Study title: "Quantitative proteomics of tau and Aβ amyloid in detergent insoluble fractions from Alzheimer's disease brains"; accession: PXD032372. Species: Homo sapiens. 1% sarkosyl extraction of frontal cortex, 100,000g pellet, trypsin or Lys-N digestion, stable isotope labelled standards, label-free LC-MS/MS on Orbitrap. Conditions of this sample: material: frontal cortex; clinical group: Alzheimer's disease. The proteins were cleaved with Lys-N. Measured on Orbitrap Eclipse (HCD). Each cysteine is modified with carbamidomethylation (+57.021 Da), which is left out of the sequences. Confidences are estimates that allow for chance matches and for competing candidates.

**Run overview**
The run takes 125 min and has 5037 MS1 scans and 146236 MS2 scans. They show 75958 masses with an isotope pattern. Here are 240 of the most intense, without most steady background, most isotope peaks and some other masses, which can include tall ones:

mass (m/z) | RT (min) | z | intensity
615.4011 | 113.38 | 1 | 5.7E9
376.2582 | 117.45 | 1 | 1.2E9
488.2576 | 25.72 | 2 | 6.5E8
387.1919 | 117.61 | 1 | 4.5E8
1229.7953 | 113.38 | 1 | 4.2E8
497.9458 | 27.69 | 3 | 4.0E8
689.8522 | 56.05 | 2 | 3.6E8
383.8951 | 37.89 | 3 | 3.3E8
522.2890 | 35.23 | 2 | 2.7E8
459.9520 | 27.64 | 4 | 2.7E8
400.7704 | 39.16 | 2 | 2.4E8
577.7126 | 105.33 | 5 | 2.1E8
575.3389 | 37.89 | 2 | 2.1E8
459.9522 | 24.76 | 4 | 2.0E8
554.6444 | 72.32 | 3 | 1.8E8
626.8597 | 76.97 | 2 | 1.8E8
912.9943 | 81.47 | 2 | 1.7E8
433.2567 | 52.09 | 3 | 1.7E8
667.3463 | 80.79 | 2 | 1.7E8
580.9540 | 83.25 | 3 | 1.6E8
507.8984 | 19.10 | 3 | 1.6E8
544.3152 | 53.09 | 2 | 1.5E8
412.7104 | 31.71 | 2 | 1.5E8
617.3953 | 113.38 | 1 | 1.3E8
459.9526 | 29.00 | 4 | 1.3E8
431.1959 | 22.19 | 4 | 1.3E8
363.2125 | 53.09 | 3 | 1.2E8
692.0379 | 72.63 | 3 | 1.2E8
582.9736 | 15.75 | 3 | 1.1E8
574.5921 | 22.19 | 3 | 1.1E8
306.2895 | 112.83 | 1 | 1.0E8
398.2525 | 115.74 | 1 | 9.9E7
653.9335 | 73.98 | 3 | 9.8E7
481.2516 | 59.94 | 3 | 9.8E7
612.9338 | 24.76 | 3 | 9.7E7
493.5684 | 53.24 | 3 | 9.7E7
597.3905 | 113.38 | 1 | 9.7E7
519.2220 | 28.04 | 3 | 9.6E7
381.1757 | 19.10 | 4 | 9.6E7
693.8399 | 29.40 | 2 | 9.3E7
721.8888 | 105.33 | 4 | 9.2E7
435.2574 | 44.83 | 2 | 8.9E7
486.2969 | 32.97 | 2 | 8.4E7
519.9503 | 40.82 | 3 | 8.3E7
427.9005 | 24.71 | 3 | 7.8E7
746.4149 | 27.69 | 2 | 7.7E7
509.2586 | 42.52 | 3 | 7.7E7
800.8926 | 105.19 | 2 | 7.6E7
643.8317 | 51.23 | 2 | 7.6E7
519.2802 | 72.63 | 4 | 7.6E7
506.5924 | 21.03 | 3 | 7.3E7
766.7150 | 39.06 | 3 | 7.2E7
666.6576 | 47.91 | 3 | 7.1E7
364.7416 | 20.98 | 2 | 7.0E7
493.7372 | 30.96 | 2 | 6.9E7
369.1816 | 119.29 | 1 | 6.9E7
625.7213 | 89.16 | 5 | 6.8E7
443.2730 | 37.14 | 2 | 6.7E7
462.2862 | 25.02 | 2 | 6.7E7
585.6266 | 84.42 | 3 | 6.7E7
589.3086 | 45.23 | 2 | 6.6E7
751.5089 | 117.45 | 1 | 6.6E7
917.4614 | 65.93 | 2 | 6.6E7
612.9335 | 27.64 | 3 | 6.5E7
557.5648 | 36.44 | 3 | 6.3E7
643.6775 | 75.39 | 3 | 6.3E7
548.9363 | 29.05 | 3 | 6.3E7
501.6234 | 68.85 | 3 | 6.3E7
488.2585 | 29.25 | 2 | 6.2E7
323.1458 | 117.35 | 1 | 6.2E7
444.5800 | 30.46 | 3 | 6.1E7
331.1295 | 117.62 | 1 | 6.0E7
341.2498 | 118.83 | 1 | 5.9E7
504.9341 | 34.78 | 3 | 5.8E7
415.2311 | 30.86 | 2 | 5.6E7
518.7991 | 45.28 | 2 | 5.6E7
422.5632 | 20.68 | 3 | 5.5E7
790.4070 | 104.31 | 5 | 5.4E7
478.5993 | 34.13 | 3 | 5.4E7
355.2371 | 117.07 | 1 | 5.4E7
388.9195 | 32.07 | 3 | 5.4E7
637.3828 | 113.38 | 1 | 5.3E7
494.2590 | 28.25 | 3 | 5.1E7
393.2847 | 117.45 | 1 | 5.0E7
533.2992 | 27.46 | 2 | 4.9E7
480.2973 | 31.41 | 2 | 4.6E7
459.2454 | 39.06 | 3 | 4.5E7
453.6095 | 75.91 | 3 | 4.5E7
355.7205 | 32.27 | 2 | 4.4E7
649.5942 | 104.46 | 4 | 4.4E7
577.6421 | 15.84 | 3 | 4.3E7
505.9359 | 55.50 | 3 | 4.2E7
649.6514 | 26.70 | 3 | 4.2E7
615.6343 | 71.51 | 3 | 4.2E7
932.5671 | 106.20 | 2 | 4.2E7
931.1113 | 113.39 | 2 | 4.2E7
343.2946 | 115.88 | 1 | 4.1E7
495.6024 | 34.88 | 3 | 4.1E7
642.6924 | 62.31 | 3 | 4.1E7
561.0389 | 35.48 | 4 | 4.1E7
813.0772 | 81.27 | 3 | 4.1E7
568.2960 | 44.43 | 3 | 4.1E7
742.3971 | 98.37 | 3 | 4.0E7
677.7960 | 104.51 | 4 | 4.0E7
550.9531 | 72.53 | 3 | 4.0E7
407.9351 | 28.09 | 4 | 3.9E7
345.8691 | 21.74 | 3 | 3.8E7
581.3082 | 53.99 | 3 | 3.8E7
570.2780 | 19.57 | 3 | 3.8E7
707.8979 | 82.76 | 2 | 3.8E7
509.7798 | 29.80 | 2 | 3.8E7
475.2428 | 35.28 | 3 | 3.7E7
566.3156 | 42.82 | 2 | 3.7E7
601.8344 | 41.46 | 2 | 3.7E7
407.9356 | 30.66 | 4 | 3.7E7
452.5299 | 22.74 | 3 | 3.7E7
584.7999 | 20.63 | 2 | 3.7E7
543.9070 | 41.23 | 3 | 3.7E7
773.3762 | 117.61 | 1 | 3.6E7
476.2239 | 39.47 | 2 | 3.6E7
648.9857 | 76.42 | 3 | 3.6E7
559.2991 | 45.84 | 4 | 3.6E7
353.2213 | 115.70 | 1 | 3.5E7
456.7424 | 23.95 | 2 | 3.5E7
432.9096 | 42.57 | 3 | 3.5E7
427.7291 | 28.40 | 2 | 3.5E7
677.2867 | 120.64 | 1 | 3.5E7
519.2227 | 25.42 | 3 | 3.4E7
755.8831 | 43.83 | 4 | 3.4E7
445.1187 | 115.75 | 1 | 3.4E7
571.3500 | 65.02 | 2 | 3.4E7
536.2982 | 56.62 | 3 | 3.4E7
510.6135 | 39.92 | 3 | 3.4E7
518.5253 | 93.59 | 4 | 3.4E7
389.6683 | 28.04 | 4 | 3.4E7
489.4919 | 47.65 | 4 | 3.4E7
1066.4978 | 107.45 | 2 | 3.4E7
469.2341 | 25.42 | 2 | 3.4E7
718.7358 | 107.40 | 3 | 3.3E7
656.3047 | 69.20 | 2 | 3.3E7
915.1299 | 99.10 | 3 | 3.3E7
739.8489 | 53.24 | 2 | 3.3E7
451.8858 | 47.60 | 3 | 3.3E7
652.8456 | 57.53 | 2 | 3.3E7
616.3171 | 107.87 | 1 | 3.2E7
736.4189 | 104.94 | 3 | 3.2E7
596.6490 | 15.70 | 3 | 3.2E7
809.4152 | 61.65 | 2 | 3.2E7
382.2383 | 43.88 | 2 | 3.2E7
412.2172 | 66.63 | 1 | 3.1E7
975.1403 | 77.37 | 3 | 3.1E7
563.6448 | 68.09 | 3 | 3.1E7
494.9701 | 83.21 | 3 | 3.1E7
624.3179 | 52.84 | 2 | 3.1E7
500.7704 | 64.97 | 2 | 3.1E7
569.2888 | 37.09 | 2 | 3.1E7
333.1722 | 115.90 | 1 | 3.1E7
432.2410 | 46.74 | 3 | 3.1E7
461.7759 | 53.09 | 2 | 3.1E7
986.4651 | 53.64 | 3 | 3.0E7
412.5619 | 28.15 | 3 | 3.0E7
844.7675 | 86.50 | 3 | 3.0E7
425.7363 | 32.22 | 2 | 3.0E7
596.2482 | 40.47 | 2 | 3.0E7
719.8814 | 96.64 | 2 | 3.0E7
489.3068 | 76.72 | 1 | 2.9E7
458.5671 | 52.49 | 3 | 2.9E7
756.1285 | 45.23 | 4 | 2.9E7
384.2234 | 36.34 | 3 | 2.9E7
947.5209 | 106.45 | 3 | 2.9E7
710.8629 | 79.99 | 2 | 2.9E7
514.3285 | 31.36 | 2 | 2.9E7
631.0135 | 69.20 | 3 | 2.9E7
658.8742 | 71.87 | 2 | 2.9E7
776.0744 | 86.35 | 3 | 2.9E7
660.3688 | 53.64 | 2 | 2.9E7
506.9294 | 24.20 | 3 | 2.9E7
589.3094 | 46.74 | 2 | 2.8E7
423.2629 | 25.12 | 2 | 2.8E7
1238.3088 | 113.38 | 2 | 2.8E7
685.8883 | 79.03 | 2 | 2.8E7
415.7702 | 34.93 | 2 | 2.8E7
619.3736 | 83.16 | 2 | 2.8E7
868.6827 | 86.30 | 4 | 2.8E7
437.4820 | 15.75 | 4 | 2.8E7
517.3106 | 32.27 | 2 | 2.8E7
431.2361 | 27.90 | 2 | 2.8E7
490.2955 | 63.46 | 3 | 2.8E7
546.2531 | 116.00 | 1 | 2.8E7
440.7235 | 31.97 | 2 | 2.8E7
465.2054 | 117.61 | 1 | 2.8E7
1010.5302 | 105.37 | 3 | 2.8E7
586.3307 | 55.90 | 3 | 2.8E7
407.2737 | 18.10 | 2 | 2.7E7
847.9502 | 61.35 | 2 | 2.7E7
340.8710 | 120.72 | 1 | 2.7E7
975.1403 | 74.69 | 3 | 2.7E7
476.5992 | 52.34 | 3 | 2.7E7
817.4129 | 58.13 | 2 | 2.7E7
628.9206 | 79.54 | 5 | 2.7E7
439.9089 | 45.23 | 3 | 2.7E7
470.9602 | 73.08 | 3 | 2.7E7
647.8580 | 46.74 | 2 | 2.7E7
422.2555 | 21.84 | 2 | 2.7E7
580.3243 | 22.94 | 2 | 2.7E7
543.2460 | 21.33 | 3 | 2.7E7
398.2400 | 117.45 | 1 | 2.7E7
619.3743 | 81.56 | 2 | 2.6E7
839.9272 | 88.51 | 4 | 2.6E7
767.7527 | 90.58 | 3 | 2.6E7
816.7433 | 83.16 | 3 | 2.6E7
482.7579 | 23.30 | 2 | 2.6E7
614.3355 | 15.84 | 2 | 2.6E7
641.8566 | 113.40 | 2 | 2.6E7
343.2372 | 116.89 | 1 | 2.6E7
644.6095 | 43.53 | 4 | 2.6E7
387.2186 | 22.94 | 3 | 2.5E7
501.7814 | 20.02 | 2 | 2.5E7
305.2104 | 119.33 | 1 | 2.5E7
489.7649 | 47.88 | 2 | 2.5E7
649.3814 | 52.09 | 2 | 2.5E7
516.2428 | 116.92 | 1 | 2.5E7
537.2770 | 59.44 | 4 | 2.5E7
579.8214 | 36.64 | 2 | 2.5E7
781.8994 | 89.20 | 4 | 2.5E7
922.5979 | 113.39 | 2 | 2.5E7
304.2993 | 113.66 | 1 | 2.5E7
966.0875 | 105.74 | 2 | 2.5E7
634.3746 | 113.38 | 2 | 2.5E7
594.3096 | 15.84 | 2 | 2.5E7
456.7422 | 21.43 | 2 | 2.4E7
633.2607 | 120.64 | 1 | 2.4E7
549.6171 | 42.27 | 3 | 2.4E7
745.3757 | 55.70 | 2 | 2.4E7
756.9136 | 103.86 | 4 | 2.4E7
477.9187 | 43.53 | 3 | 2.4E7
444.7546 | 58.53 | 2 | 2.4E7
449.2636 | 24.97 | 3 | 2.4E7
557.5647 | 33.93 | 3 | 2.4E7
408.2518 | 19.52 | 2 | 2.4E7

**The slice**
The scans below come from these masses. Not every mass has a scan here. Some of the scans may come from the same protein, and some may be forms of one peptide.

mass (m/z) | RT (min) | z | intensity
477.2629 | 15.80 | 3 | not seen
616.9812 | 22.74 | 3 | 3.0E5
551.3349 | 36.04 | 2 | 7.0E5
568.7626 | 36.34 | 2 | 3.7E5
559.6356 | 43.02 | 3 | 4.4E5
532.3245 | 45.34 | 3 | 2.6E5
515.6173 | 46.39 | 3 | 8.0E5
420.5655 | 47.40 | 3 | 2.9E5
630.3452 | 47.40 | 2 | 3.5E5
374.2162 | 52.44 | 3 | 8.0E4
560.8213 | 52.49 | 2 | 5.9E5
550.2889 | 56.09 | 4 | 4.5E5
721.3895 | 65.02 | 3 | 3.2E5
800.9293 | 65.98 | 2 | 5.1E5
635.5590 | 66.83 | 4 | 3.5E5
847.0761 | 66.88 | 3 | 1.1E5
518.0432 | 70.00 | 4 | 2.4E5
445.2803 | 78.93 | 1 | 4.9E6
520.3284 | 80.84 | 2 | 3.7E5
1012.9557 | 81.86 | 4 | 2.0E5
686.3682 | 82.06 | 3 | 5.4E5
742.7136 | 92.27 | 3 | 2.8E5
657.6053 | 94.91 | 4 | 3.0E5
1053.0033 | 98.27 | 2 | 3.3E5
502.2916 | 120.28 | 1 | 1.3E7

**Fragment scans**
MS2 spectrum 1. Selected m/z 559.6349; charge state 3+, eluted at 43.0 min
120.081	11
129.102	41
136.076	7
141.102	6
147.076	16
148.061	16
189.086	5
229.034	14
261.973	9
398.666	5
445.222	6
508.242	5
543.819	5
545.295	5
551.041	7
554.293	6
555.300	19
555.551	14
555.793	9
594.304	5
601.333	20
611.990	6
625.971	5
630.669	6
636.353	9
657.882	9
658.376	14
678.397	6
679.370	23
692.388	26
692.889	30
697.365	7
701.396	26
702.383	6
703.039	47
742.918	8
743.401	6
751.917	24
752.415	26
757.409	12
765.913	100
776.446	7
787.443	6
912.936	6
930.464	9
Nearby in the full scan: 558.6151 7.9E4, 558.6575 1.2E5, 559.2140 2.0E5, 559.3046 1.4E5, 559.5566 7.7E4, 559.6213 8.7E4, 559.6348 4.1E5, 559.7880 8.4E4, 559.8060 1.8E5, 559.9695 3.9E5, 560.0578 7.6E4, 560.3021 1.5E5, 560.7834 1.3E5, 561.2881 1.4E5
Peaks accounted for:
- 765.913: b14++
- 692.889: b13-NH3++
- 692.388: b13-H2O++
- 701.396: b13++
- 601.333: b11++
- 147.076: y2
- 757.409: b14-NH3++
- 930.464: y9-NH3
- 657.882: b12++
- 543.819: b10++
Call: KRSALSSSLRDLSEAG
Confidence: good

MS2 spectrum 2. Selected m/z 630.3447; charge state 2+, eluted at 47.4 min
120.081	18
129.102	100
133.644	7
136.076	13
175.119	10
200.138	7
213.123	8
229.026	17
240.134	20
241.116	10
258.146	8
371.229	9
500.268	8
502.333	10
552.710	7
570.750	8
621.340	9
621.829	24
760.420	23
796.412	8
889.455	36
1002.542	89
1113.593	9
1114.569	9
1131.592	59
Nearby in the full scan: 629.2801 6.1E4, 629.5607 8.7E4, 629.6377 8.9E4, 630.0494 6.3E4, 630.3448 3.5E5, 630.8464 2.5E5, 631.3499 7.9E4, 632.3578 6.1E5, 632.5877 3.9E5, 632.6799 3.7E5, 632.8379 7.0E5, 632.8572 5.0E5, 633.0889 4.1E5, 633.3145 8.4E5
Peaks accounted for:
- 1002.542: y8
- 1131.592: y9
- 889.455: y7
- 621.829: precursor-NH3++
- 760.420: y6
- 240.134: b2-H2O
- 502.333: y4
- 241.116: b2-NH3
- 175.119: y1
- 371.229: b3
- 1113.593: y9-H2O
- 1114.569: y9-NH3
- 621.340: precursor-H2O++
- 258.146: b2
- 500.268: b4
Call: KELEEEITLR
Confidence: firm

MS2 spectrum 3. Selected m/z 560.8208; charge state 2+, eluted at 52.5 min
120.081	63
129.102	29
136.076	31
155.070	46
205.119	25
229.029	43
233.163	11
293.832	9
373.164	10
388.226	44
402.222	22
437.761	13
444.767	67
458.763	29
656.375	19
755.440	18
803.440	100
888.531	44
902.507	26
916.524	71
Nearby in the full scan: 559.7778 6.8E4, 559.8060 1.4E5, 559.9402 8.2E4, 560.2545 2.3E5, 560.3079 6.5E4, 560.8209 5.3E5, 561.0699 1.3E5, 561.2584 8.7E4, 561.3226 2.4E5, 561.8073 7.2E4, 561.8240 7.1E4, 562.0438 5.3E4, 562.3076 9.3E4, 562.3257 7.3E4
Peaks accounted for:
- 803.440: b6
- 916.524: b7
- 120.081: Imm-F
- 888.531: a7
- 458.763: b7++
- 205.119: y2
- 402.222: b6++
- 656.375: b5
Call: KREELFIVS
Confidence: good

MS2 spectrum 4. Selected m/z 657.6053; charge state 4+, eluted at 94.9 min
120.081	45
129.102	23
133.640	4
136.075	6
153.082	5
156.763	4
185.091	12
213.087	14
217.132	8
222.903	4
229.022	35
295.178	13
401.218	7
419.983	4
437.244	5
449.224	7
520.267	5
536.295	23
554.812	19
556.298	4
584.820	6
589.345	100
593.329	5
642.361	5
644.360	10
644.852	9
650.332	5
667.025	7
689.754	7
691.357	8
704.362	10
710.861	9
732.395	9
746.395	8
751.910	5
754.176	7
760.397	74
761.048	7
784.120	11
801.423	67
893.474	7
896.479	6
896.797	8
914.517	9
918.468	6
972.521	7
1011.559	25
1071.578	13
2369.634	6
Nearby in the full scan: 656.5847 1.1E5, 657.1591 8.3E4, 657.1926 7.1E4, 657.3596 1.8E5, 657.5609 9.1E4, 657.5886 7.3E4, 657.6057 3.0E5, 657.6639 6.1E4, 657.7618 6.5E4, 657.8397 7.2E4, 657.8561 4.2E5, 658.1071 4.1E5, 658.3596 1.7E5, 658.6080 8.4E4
Peaks accounted for:
- 589.345: y5
- 760.397: b14++
- 801.423: y7
- 120.081: Imm-F
- 1011.559: y9
- 536.295: b10++
- 554.812: y10++
- 213.087: int(PD)
- 1071.578: b10
- 295.178: y5++
- 185.091: int(PD-CO)
- 704.362: y6
- 914.517: y8
- 401.218: y7++
- 972.521: b9
- 584.820: b11++
- 153.082: y2-NH3++
Call: KVSVTARDDVPFFGPPLPDPAVFR
Confidence: good

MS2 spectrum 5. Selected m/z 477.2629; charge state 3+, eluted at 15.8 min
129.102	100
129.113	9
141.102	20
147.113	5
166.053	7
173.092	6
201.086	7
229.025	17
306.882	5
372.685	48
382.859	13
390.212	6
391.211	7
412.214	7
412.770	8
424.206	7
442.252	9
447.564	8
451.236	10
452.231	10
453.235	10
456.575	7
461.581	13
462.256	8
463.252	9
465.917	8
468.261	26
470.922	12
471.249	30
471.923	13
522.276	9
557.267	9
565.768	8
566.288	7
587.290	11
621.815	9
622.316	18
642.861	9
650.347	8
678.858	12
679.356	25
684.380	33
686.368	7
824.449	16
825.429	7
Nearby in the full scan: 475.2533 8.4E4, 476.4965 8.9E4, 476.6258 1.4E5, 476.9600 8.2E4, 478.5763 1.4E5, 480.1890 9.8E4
Peaks accounted for: no assignments
Call: no reliable match

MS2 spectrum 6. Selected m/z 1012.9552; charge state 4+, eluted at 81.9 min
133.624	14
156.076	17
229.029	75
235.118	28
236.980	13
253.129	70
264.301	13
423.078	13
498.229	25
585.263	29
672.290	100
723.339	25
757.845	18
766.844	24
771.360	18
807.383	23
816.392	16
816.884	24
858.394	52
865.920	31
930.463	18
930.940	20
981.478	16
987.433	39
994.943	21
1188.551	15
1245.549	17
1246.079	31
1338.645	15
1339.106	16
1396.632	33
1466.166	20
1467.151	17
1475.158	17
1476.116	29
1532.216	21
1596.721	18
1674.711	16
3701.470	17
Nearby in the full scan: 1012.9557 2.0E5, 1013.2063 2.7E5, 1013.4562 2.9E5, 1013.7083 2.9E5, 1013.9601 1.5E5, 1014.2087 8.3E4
Peaks accounted for:
- 672.290: y7
- 253.129: y2
- 858.394: y9
- 987.433: y10
- 865.920: b17++
- 585.263: y6
- 235.118: y2-H2O
- 498.229: y5
- 723.339: b14++
- 766.844: b15++
- 807.383: b16-H2O++
- 771.360: y8
- 757.845: b15-H2O++
- 156.076: y1
- 1475.158: b29++
- 1245.549: b24++
- 1674.711: y17
- 816.392: b16++
Call: KDFSRSSSSASSFASVVEETEGVDGEDTGLESVSSSGTPH
Confidence: good

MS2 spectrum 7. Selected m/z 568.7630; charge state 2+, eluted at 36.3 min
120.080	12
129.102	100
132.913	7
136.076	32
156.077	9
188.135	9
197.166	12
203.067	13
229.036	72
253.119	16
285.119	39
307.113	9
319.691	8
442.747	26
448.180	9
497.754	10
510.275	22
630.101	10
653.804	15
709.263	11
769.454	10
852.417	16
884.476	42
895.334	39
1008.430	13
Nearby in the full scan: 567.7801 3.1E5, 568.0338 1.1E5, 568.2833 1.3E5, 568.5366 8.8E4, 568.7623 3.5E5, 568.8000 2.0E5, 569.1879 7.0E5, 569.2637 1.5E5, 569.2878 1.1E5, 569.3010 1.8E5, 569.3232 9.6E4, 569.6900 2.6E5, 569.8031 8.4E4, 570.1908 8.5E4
Peaks accounted for:
- 895.334: y6
- 285.119: y2
- 136.076: Imm-Y
- 852.417: b6
- 1008.430: y7
- 709.263: y5
- 448.180: y3
Call: KLWCTYHE
Confidence: firm

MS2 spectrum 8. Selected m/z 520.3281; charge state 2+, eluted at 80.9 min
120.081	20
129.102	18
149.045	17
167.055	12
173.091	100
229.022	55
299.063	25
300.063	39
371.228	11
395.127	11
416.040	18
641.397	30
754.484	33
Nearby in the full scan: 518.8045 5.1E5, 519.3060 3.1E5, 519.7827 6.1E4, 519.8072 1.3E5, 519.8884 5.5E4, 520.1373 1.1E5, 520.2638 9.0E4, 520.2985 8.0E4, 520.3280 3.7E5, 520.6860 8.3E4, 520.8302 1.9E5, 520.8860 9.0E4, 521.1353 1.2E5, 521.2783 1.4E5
Peaks accounted for:
- 173.091: y2
- 754.484: b8
- 641.397: b7
- 371.228: int(GISL)
Call: KAAGISLLIPG
Confidence: good

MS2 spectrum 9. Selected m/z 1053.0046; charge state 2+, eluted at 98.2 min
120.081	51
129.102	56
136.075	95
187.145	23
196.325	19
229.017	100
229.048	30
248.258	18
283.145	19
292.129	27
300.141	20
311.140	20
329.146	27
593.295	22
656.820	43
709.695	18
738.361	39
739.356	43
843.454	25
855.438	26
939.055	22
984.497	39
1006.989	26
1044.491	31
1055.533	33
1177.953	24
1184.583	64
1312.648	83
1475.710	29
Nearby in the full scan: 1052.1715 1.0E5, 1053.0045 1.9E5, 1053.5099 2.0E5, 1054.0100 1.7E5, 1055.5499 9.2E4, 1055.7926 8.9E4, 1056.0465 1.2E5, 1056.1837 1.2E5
Peaks accounted for:
- 136.075: Imm-Y
- 1312.648: b11
- 1184.583: b10
- 120.081: Imm-F
- 656.820: b11++
- 984.497: b8
- 738.361: b12++
- 1055.533: b9
- 1044.491: precursor-NH3++
- 1475.710: b12
- 292.129: int(QY)
- 329.146: int(AEQ)
- 311.140: int(YF)
- 283.145: int(YF-CO)
Call: KELQDQLEAEQYFSTLY
Confidence: good

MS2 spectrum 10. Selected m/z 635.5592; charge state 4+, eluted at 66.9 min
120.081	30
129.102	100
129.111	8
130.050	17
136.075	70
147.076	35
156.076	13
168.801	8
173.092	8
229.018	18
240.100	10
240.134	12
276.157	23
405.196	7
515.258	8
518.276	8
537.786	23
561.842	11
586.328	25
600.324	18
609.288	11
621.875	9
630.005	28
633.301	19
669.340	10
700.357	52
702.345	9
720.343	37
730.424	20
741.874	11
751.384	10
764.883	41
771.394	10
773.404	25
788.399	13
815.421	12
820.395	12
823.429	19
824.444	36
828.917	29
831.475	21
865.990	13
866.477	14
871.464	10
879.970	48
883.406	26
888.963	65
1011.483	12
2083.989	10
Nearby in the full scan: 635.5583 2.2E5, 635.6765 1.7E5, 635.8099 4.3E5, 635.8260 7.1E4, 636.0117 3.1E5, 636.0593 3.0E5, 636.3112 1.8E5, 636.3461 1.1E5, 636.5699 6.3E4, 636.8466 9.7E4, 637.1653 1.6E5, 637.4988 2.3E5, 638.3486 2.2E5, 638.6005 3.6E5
Peaks accounted for:
- 136.075: Imm-Y
- 700.357: b13++
- 764.883: b14++
- 720.343: y6
- 828.917: b15++
- 883.406: y7
- 276.157: y2
- 633.301: y5
- 600.324: b11++
- 130.050: y1-H2O
- 1011.483: y8
- 820.395: b15-NH3++
- 518.276: y4
- 405.196: y3
Call: KADSEQLARSIAEEQYSDLEKE
Confidence: good

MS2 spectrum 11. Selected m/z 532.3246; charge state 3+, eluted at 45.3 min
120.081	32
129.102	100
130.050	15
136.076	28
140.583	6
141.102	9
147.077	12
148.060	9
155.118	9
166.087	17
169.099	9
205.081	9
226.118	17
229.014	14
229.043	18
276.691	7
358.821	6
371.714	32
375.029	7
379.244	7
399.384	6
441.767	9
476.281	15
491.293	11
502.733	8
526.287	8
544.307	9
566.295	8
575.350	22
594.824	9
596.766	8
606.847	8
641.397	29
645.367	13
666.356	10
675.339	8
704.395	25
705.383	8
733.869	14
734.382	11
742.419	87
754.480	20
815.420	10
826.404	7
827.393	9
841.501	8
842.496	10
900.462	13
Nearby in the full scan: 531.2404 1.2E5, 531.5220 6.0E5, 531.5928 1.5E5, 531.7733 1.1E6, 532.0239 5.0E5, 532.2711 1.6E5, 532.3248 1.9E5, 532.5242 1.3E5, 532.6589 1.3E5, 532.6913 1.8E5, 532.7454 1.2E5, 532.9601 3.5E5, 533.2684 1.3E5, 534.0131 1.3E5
Peaks accounted for:
- 742.419: y7
- 371.714: y7++
- 641.397: b7
- 754.480: b8
- 645.367: y6
Call: KAAGISLIVPGKSPTR
Confidence: good
Probably mixed in: KHIAEVSQEVTRSL (3+, m/z 532.96): b3 379.244, y4 476.281, y5 575.350, y6 704.395

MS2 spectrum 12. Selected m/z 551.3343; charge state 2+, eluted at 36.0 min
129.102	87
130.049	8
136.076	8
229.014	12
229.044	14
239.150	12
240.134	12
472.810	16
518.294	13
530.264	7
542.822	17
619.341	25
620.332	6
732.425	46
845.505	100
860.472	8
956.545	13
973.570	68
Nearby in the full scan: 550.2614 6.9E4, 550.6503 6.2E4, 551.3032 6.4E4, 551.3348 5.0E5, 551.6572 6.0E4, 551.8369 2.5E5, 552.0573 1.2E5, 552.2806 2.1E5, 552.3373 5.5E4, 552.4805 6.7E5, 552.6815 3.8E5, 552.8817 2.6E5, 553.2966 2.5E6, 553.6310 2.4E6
Peaks accounted for:
- 845.505: y7
- 973.570: y8
- 732.425: y6
- 619.341: y5
- 542.822: precursor-NH3++
- 956.545: y8-NH3
- 518.294: y4
- 240.134: b2-NH3
- 239.150: b2-H2O
Call: KQLLTERTL
Confidence: firm

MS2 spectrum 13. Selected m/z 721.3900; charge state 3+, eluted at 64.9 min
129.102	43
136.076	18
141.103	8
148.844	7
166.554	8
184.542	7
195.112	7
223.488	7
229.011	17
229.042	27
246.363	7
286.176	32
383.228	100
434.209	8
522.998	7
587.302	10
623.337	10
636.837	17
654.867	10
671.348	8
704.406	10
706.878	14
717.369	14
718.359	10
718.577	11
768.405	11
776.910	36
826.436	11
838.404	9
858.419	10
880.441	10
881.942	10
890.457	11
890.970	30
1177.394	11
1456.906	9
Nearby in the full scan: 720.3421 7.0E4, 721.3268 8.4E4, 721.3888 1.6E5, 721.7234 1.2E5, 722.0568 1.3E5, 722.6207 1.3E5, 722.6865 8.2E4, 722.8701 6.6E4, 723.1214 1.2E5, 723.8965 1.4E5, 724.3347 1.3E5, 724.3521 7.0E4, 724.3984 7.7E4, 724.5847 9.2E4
Peaks accounted for:
- 383.228: y4
- 776.910: b14++
- 286.176: y3
- 826.436: b15++
- 890.457: b16++
- 768.405: b14-NH3++
- 654.867: b12++
- 881.942: b16-NH3++
Call: KEQAINRAGIVQEDVQPPGL
Confidence: good

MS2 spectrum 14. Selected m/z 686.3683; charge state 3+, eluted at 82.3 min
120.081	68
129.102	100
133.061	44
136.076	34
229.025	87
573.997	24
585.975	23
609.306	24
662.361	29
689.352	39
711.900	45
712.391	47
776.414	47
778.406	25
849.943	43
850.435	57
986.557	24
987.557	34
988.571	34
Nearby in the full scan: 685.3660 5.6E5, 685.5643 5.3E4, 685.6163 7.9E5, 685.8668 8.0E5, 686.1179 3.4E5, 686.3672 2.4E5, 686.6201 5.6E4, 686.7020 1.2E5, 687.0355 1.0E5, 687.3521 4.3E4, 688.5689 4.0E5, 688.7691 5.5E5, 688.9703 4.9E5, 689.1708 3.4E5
Peaks accounted for:
- 120.081: Imm-F
- 776.414: b14++
- 711.900: b13++
- 133.061: y1
- 849.943: b15++
- 662.361: b12++
Call: KAIGISNFNHLQVEM(+15.99)ILN
Confidence: good

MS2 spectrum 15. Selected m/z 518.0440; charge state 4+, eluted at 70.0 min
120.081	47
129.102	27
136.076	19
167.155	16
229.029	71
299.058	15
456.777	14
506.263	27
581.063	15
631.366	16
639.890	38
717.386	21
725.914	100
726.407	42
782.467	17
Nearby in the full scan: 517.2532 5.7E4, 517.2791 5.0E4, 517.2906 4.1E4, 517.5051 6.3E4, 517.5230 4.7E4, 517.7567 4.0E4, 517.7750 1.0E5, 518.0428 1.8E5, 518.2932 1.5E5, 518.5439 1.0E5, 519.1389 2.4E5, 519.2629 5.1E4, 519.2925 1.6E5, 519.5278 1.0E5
Peaks accounted for:
- 725.914: y12++
- 639.890: y10++
- 506.263: b4
- 717.386: y12-NH3++
- 136.076: Imm-Y
- 782.467: y13++
- 631.366: y10-NH3++
Call: KYDVIGDQEHLRLLLRT
Confidence: tentative

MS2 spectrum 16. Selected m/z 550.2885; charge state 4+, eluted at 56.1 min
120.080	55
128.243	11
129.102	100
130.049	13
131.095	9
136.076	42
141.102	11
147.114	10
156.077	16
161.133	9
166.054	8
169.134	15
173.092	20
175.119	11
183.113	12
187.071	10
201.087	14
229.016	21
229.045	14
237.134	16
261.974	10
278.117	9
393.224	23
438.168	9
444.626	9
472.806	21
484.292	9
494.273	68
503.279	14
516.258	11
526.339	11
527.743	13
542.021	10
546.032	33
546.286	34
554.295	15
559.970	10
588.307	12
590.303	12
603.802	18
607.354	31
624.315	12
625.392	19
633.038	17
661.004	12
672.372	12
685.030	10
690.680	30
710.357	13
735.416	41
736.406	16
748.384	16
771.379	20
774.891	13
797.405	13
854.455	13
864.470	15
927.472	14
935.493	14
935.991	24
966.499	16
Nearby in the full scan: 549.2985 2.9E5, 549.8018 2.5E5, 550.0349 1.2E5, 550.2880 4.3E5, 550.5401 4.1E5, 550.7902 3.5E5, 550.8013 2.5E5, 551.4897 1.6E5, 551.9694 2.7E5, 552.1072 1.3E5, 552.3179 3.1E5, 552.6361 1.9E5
Peaks accounted for:
- 494.273: y4
- 120.080: Imm-F
- 136.076: Imm-Y
- 735.416: y7
- 546.286: b9++
- 546.032: precursor-NH3++++
- 607.354: y5
- 690.680: y18+++
- 935.991: y16++ M+1
- 393.224: y3
- 173.092: int(TA)
- 603.802: b10++
- 554.295: y10++
- 864.470: y8
- 935.493: y16++
- 201.087: int(AE)
- 797.405: y14++
- 183.113: b2-NH3
- 588.307: b5-NH3
- 175.119: y1
- 187.071: int(EG)
Call: KAEYLCRIGDKEGALTAFR
Confidence: firm

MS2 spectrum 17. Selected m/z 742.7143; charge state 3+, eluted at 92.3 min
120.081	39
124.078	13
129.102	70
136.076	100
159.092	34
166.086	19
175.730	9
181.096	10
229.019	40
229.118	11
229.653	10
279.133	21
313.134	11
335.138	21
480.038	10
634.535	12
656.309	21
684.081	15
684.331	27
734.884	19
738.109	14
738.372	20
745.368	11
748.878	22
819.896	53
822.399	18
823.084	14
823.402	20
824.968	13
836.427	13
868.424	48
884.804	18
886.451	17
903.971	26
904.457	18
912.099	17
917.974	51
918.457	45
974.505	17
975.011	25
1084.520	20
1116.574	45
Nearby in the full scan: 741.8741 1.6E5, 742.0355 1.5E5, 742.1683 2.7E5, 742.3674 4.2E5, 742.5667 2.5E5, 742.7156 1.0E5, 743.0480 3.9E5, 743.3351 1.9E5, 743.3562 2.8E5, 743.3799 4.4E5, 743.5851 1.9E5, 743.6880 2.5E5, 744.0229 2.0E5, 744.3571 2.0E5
Peaks accounted for:
- 136.076: Imm-Y
- 819.896: b13++
- 917.974: b15++
- 868.424: b14++
- 120.081: Imm-F
- 975.011: b16++ M+1
- 279.133: y2
- 656.309: b11-NH3++
- 738.372: b12++
- 974.505: b16++
- 745.368: b6
Call: KLVCEDVNVDRFYPVLYP
Confidence: good

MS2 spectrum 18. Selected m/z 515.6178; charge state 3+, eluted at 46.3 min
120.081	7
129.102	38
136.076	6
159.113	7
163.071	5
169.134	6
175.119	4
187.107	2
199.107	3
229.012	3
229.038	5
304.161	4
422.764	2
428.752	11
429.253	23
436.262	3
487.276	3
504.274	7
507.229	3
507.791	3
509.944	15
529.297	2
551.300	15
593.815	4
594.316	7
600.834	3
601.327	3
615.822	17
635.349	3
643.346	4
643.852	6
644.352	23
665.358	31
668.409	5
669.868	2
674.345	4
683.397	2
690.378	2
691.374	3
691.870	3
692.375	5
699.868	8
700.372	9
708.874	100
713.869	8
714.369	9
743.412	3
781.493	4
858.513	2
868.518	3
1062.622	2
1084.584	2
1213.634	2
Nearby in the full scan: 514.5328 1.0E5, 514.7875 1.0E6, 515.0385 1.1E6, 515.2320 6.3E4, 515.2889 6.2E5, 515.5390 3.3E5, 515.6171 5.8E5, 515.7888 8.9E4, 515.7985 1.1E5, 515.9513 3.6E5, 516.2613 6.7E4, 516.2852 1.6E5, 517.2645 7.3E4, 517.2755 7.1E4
Peaks accounted for:
- 708.874: y12++
- 665.358: y11++
- 615.822: y10++
- 551.300: y9++
- 509.944: precursor-NH3+++
- 700.372: y12-H2O++ M+1
- 699.868: y12-H2O++
- 159.113: int(SV-CO)
- 304.161: y2
- 674.345: y5
- 199.107: b2-NH3
- 507.791: y8++
- 187.107: int(SV)
- 1084.584: y9-NH3
Call: KSVESALRQLERE
Confidence: firm

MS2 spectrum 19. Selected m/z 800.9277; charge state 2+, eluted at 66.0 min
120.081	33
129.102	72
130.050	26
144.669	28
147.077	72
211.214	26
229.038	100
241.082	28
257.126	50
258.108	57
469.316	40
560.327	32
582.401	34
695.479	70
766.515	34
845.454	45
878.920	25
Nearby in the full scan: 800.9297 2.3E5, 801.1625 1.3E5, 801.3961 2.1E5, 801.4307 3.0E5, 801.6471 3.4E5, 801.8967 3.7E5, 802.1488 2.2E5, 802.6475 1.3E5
Peaks accounted for:
- 147.077: y1
- 695.479: b6
- 258.108: y2-NH3
- 257.126: y2-H2O
- 469.316: b4
- 766.515: b7
- 582.401: b5
- 130.050: y1-NH3
Call: KNLLLLANSTEEQQ
Confidence: good

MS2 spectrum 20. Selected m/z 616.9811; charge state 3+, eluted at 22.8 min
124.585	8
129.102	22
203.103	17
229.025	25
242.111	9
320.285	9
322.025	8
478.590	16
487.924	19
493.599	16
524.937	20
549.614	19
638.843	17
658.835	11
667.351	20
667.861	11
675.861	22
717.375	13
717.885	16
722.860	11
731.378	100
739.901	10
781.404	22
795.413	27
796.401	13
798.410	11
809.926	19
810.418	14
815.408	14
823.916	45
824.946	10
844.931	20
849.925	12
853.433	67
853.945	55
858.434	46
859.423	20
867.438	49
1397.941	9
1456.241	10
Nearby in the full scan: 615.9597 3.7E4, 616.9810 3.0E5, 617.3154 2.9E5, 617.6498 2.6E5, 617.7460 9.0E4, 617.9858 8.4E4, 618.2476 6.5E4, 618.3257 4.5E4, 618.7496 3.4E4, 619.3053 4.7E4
Peaks accounted for:
- 731.378: b13++
- 867.438: b16++
- 858.434: b16-H2O++
- 823.916: b15++
- 795.413: b14++
- 667.351: b12++
- 203.103: y2
- 638.843: b11++
- 815.408: b15-NH3++
- 717.375: b6-NH3
- 658.835: b12-NH3++
- 722.860: b13-NH3++
- 242.111: y3-H2O
Call: KRQSAYERSLGGQQGSP
Confidence: good

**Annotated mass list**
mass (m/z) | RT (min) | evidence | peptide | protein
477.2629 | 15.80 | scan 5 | unlabelled | -
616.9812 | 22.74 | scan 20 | KRQSAYERSLGGQQGSP | IQSEC1
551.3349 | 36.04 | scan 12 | KQLLTERTL | ROCK2
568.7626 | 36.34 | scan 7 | KLWCTYHE | AKR1B1
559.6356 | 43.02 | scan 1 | KRSALSSSLRDLSEAG | IQSEC1
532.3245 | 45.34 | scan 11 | KAAGISLIVPGKSPTR | RAP1GAP
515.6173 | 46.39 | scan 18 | KSVESALRQLERE | ROCK2
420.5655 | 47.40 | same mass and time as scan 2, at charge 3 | KELEEEITLR | ROCK2
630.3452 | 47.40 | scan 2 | KELEEEITLR | ROCK2
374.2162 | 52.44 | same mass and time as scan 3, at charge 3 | KREELFIVS | AKR1B1
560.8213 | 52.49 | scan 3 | KREELFIVS | AKR1B1
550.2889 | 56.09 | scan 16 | KAEYLCRIGDKEGALTAFR | PSMD6
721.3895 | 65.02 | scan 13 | KEQAINRAGIVQEDVQPPGL | SMIM20
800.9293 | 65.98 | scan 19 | KNLLLLANSTEEQQ | ROCK2
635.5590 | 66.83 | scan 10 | KADSEQLARSIAEEQYSDLEKE | ROCK2
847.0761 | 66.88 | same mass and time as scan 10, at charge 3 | KADSEQLARSIAEEQYSDLEKE | ROCK2
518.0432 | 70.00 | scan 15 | KYDVIGDQEHLRLLLRT (uncertain) | RAP1GAP, if the peptide is right
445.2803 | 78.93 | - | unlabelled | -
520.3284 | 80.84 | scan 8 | KAAGISLLIPG | a variant or close relative of RAP1GAP
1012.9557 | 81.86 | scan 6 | KDFSRSSSSASSFASVVEETEGVDGEDTGLESVSSSGTPH | RAP1GAP
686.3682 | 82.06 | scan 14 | KAIGISNFNHLQVEM(+15.99)ILN | AKR1B1
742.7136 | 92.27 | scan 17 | KLVCEDVNVDRFYPVLYP | RAP1GAP
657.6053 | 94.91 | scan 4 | KVSVTARDDVPFFGPPLPDPAVFR | RAP1GAP
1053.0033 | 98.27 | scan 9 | KELQDQLEAEQYFSTLY | ROCK2
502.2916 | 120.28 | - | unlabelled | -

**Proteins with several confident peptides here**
- Scans 1 and 20: 2 peptides of IQ motif and SEC7 domain-containing protein 1 (IQSEC1, Q6DN90). These scans cover residues 402-418 and 918-933 of its 963 residues.
- Scans 2, 9, 10, 12, 18 and 19: 6 peptides of Rho-associated protein kinase 2 (ROCK2, O75116). These scans cover residues 482-504, 860-876, 921-942, 1022-1030 and 1325-1338 of its 1388 residues.
- Scans 3, 7 and 14: 3 peptides of Aldo-keto reductase family 1 member B1 (AKR1B1, P15121). These scans cover residues 69-85 and 155-172 of its 316 residues.
- Scans 4, 6, 8, 11 and 17: 5 peptides of Rap1 GTPase-activating protein 1 (RAP1GAP, P47736) or of its close relatives. Scan 15 may belong here too.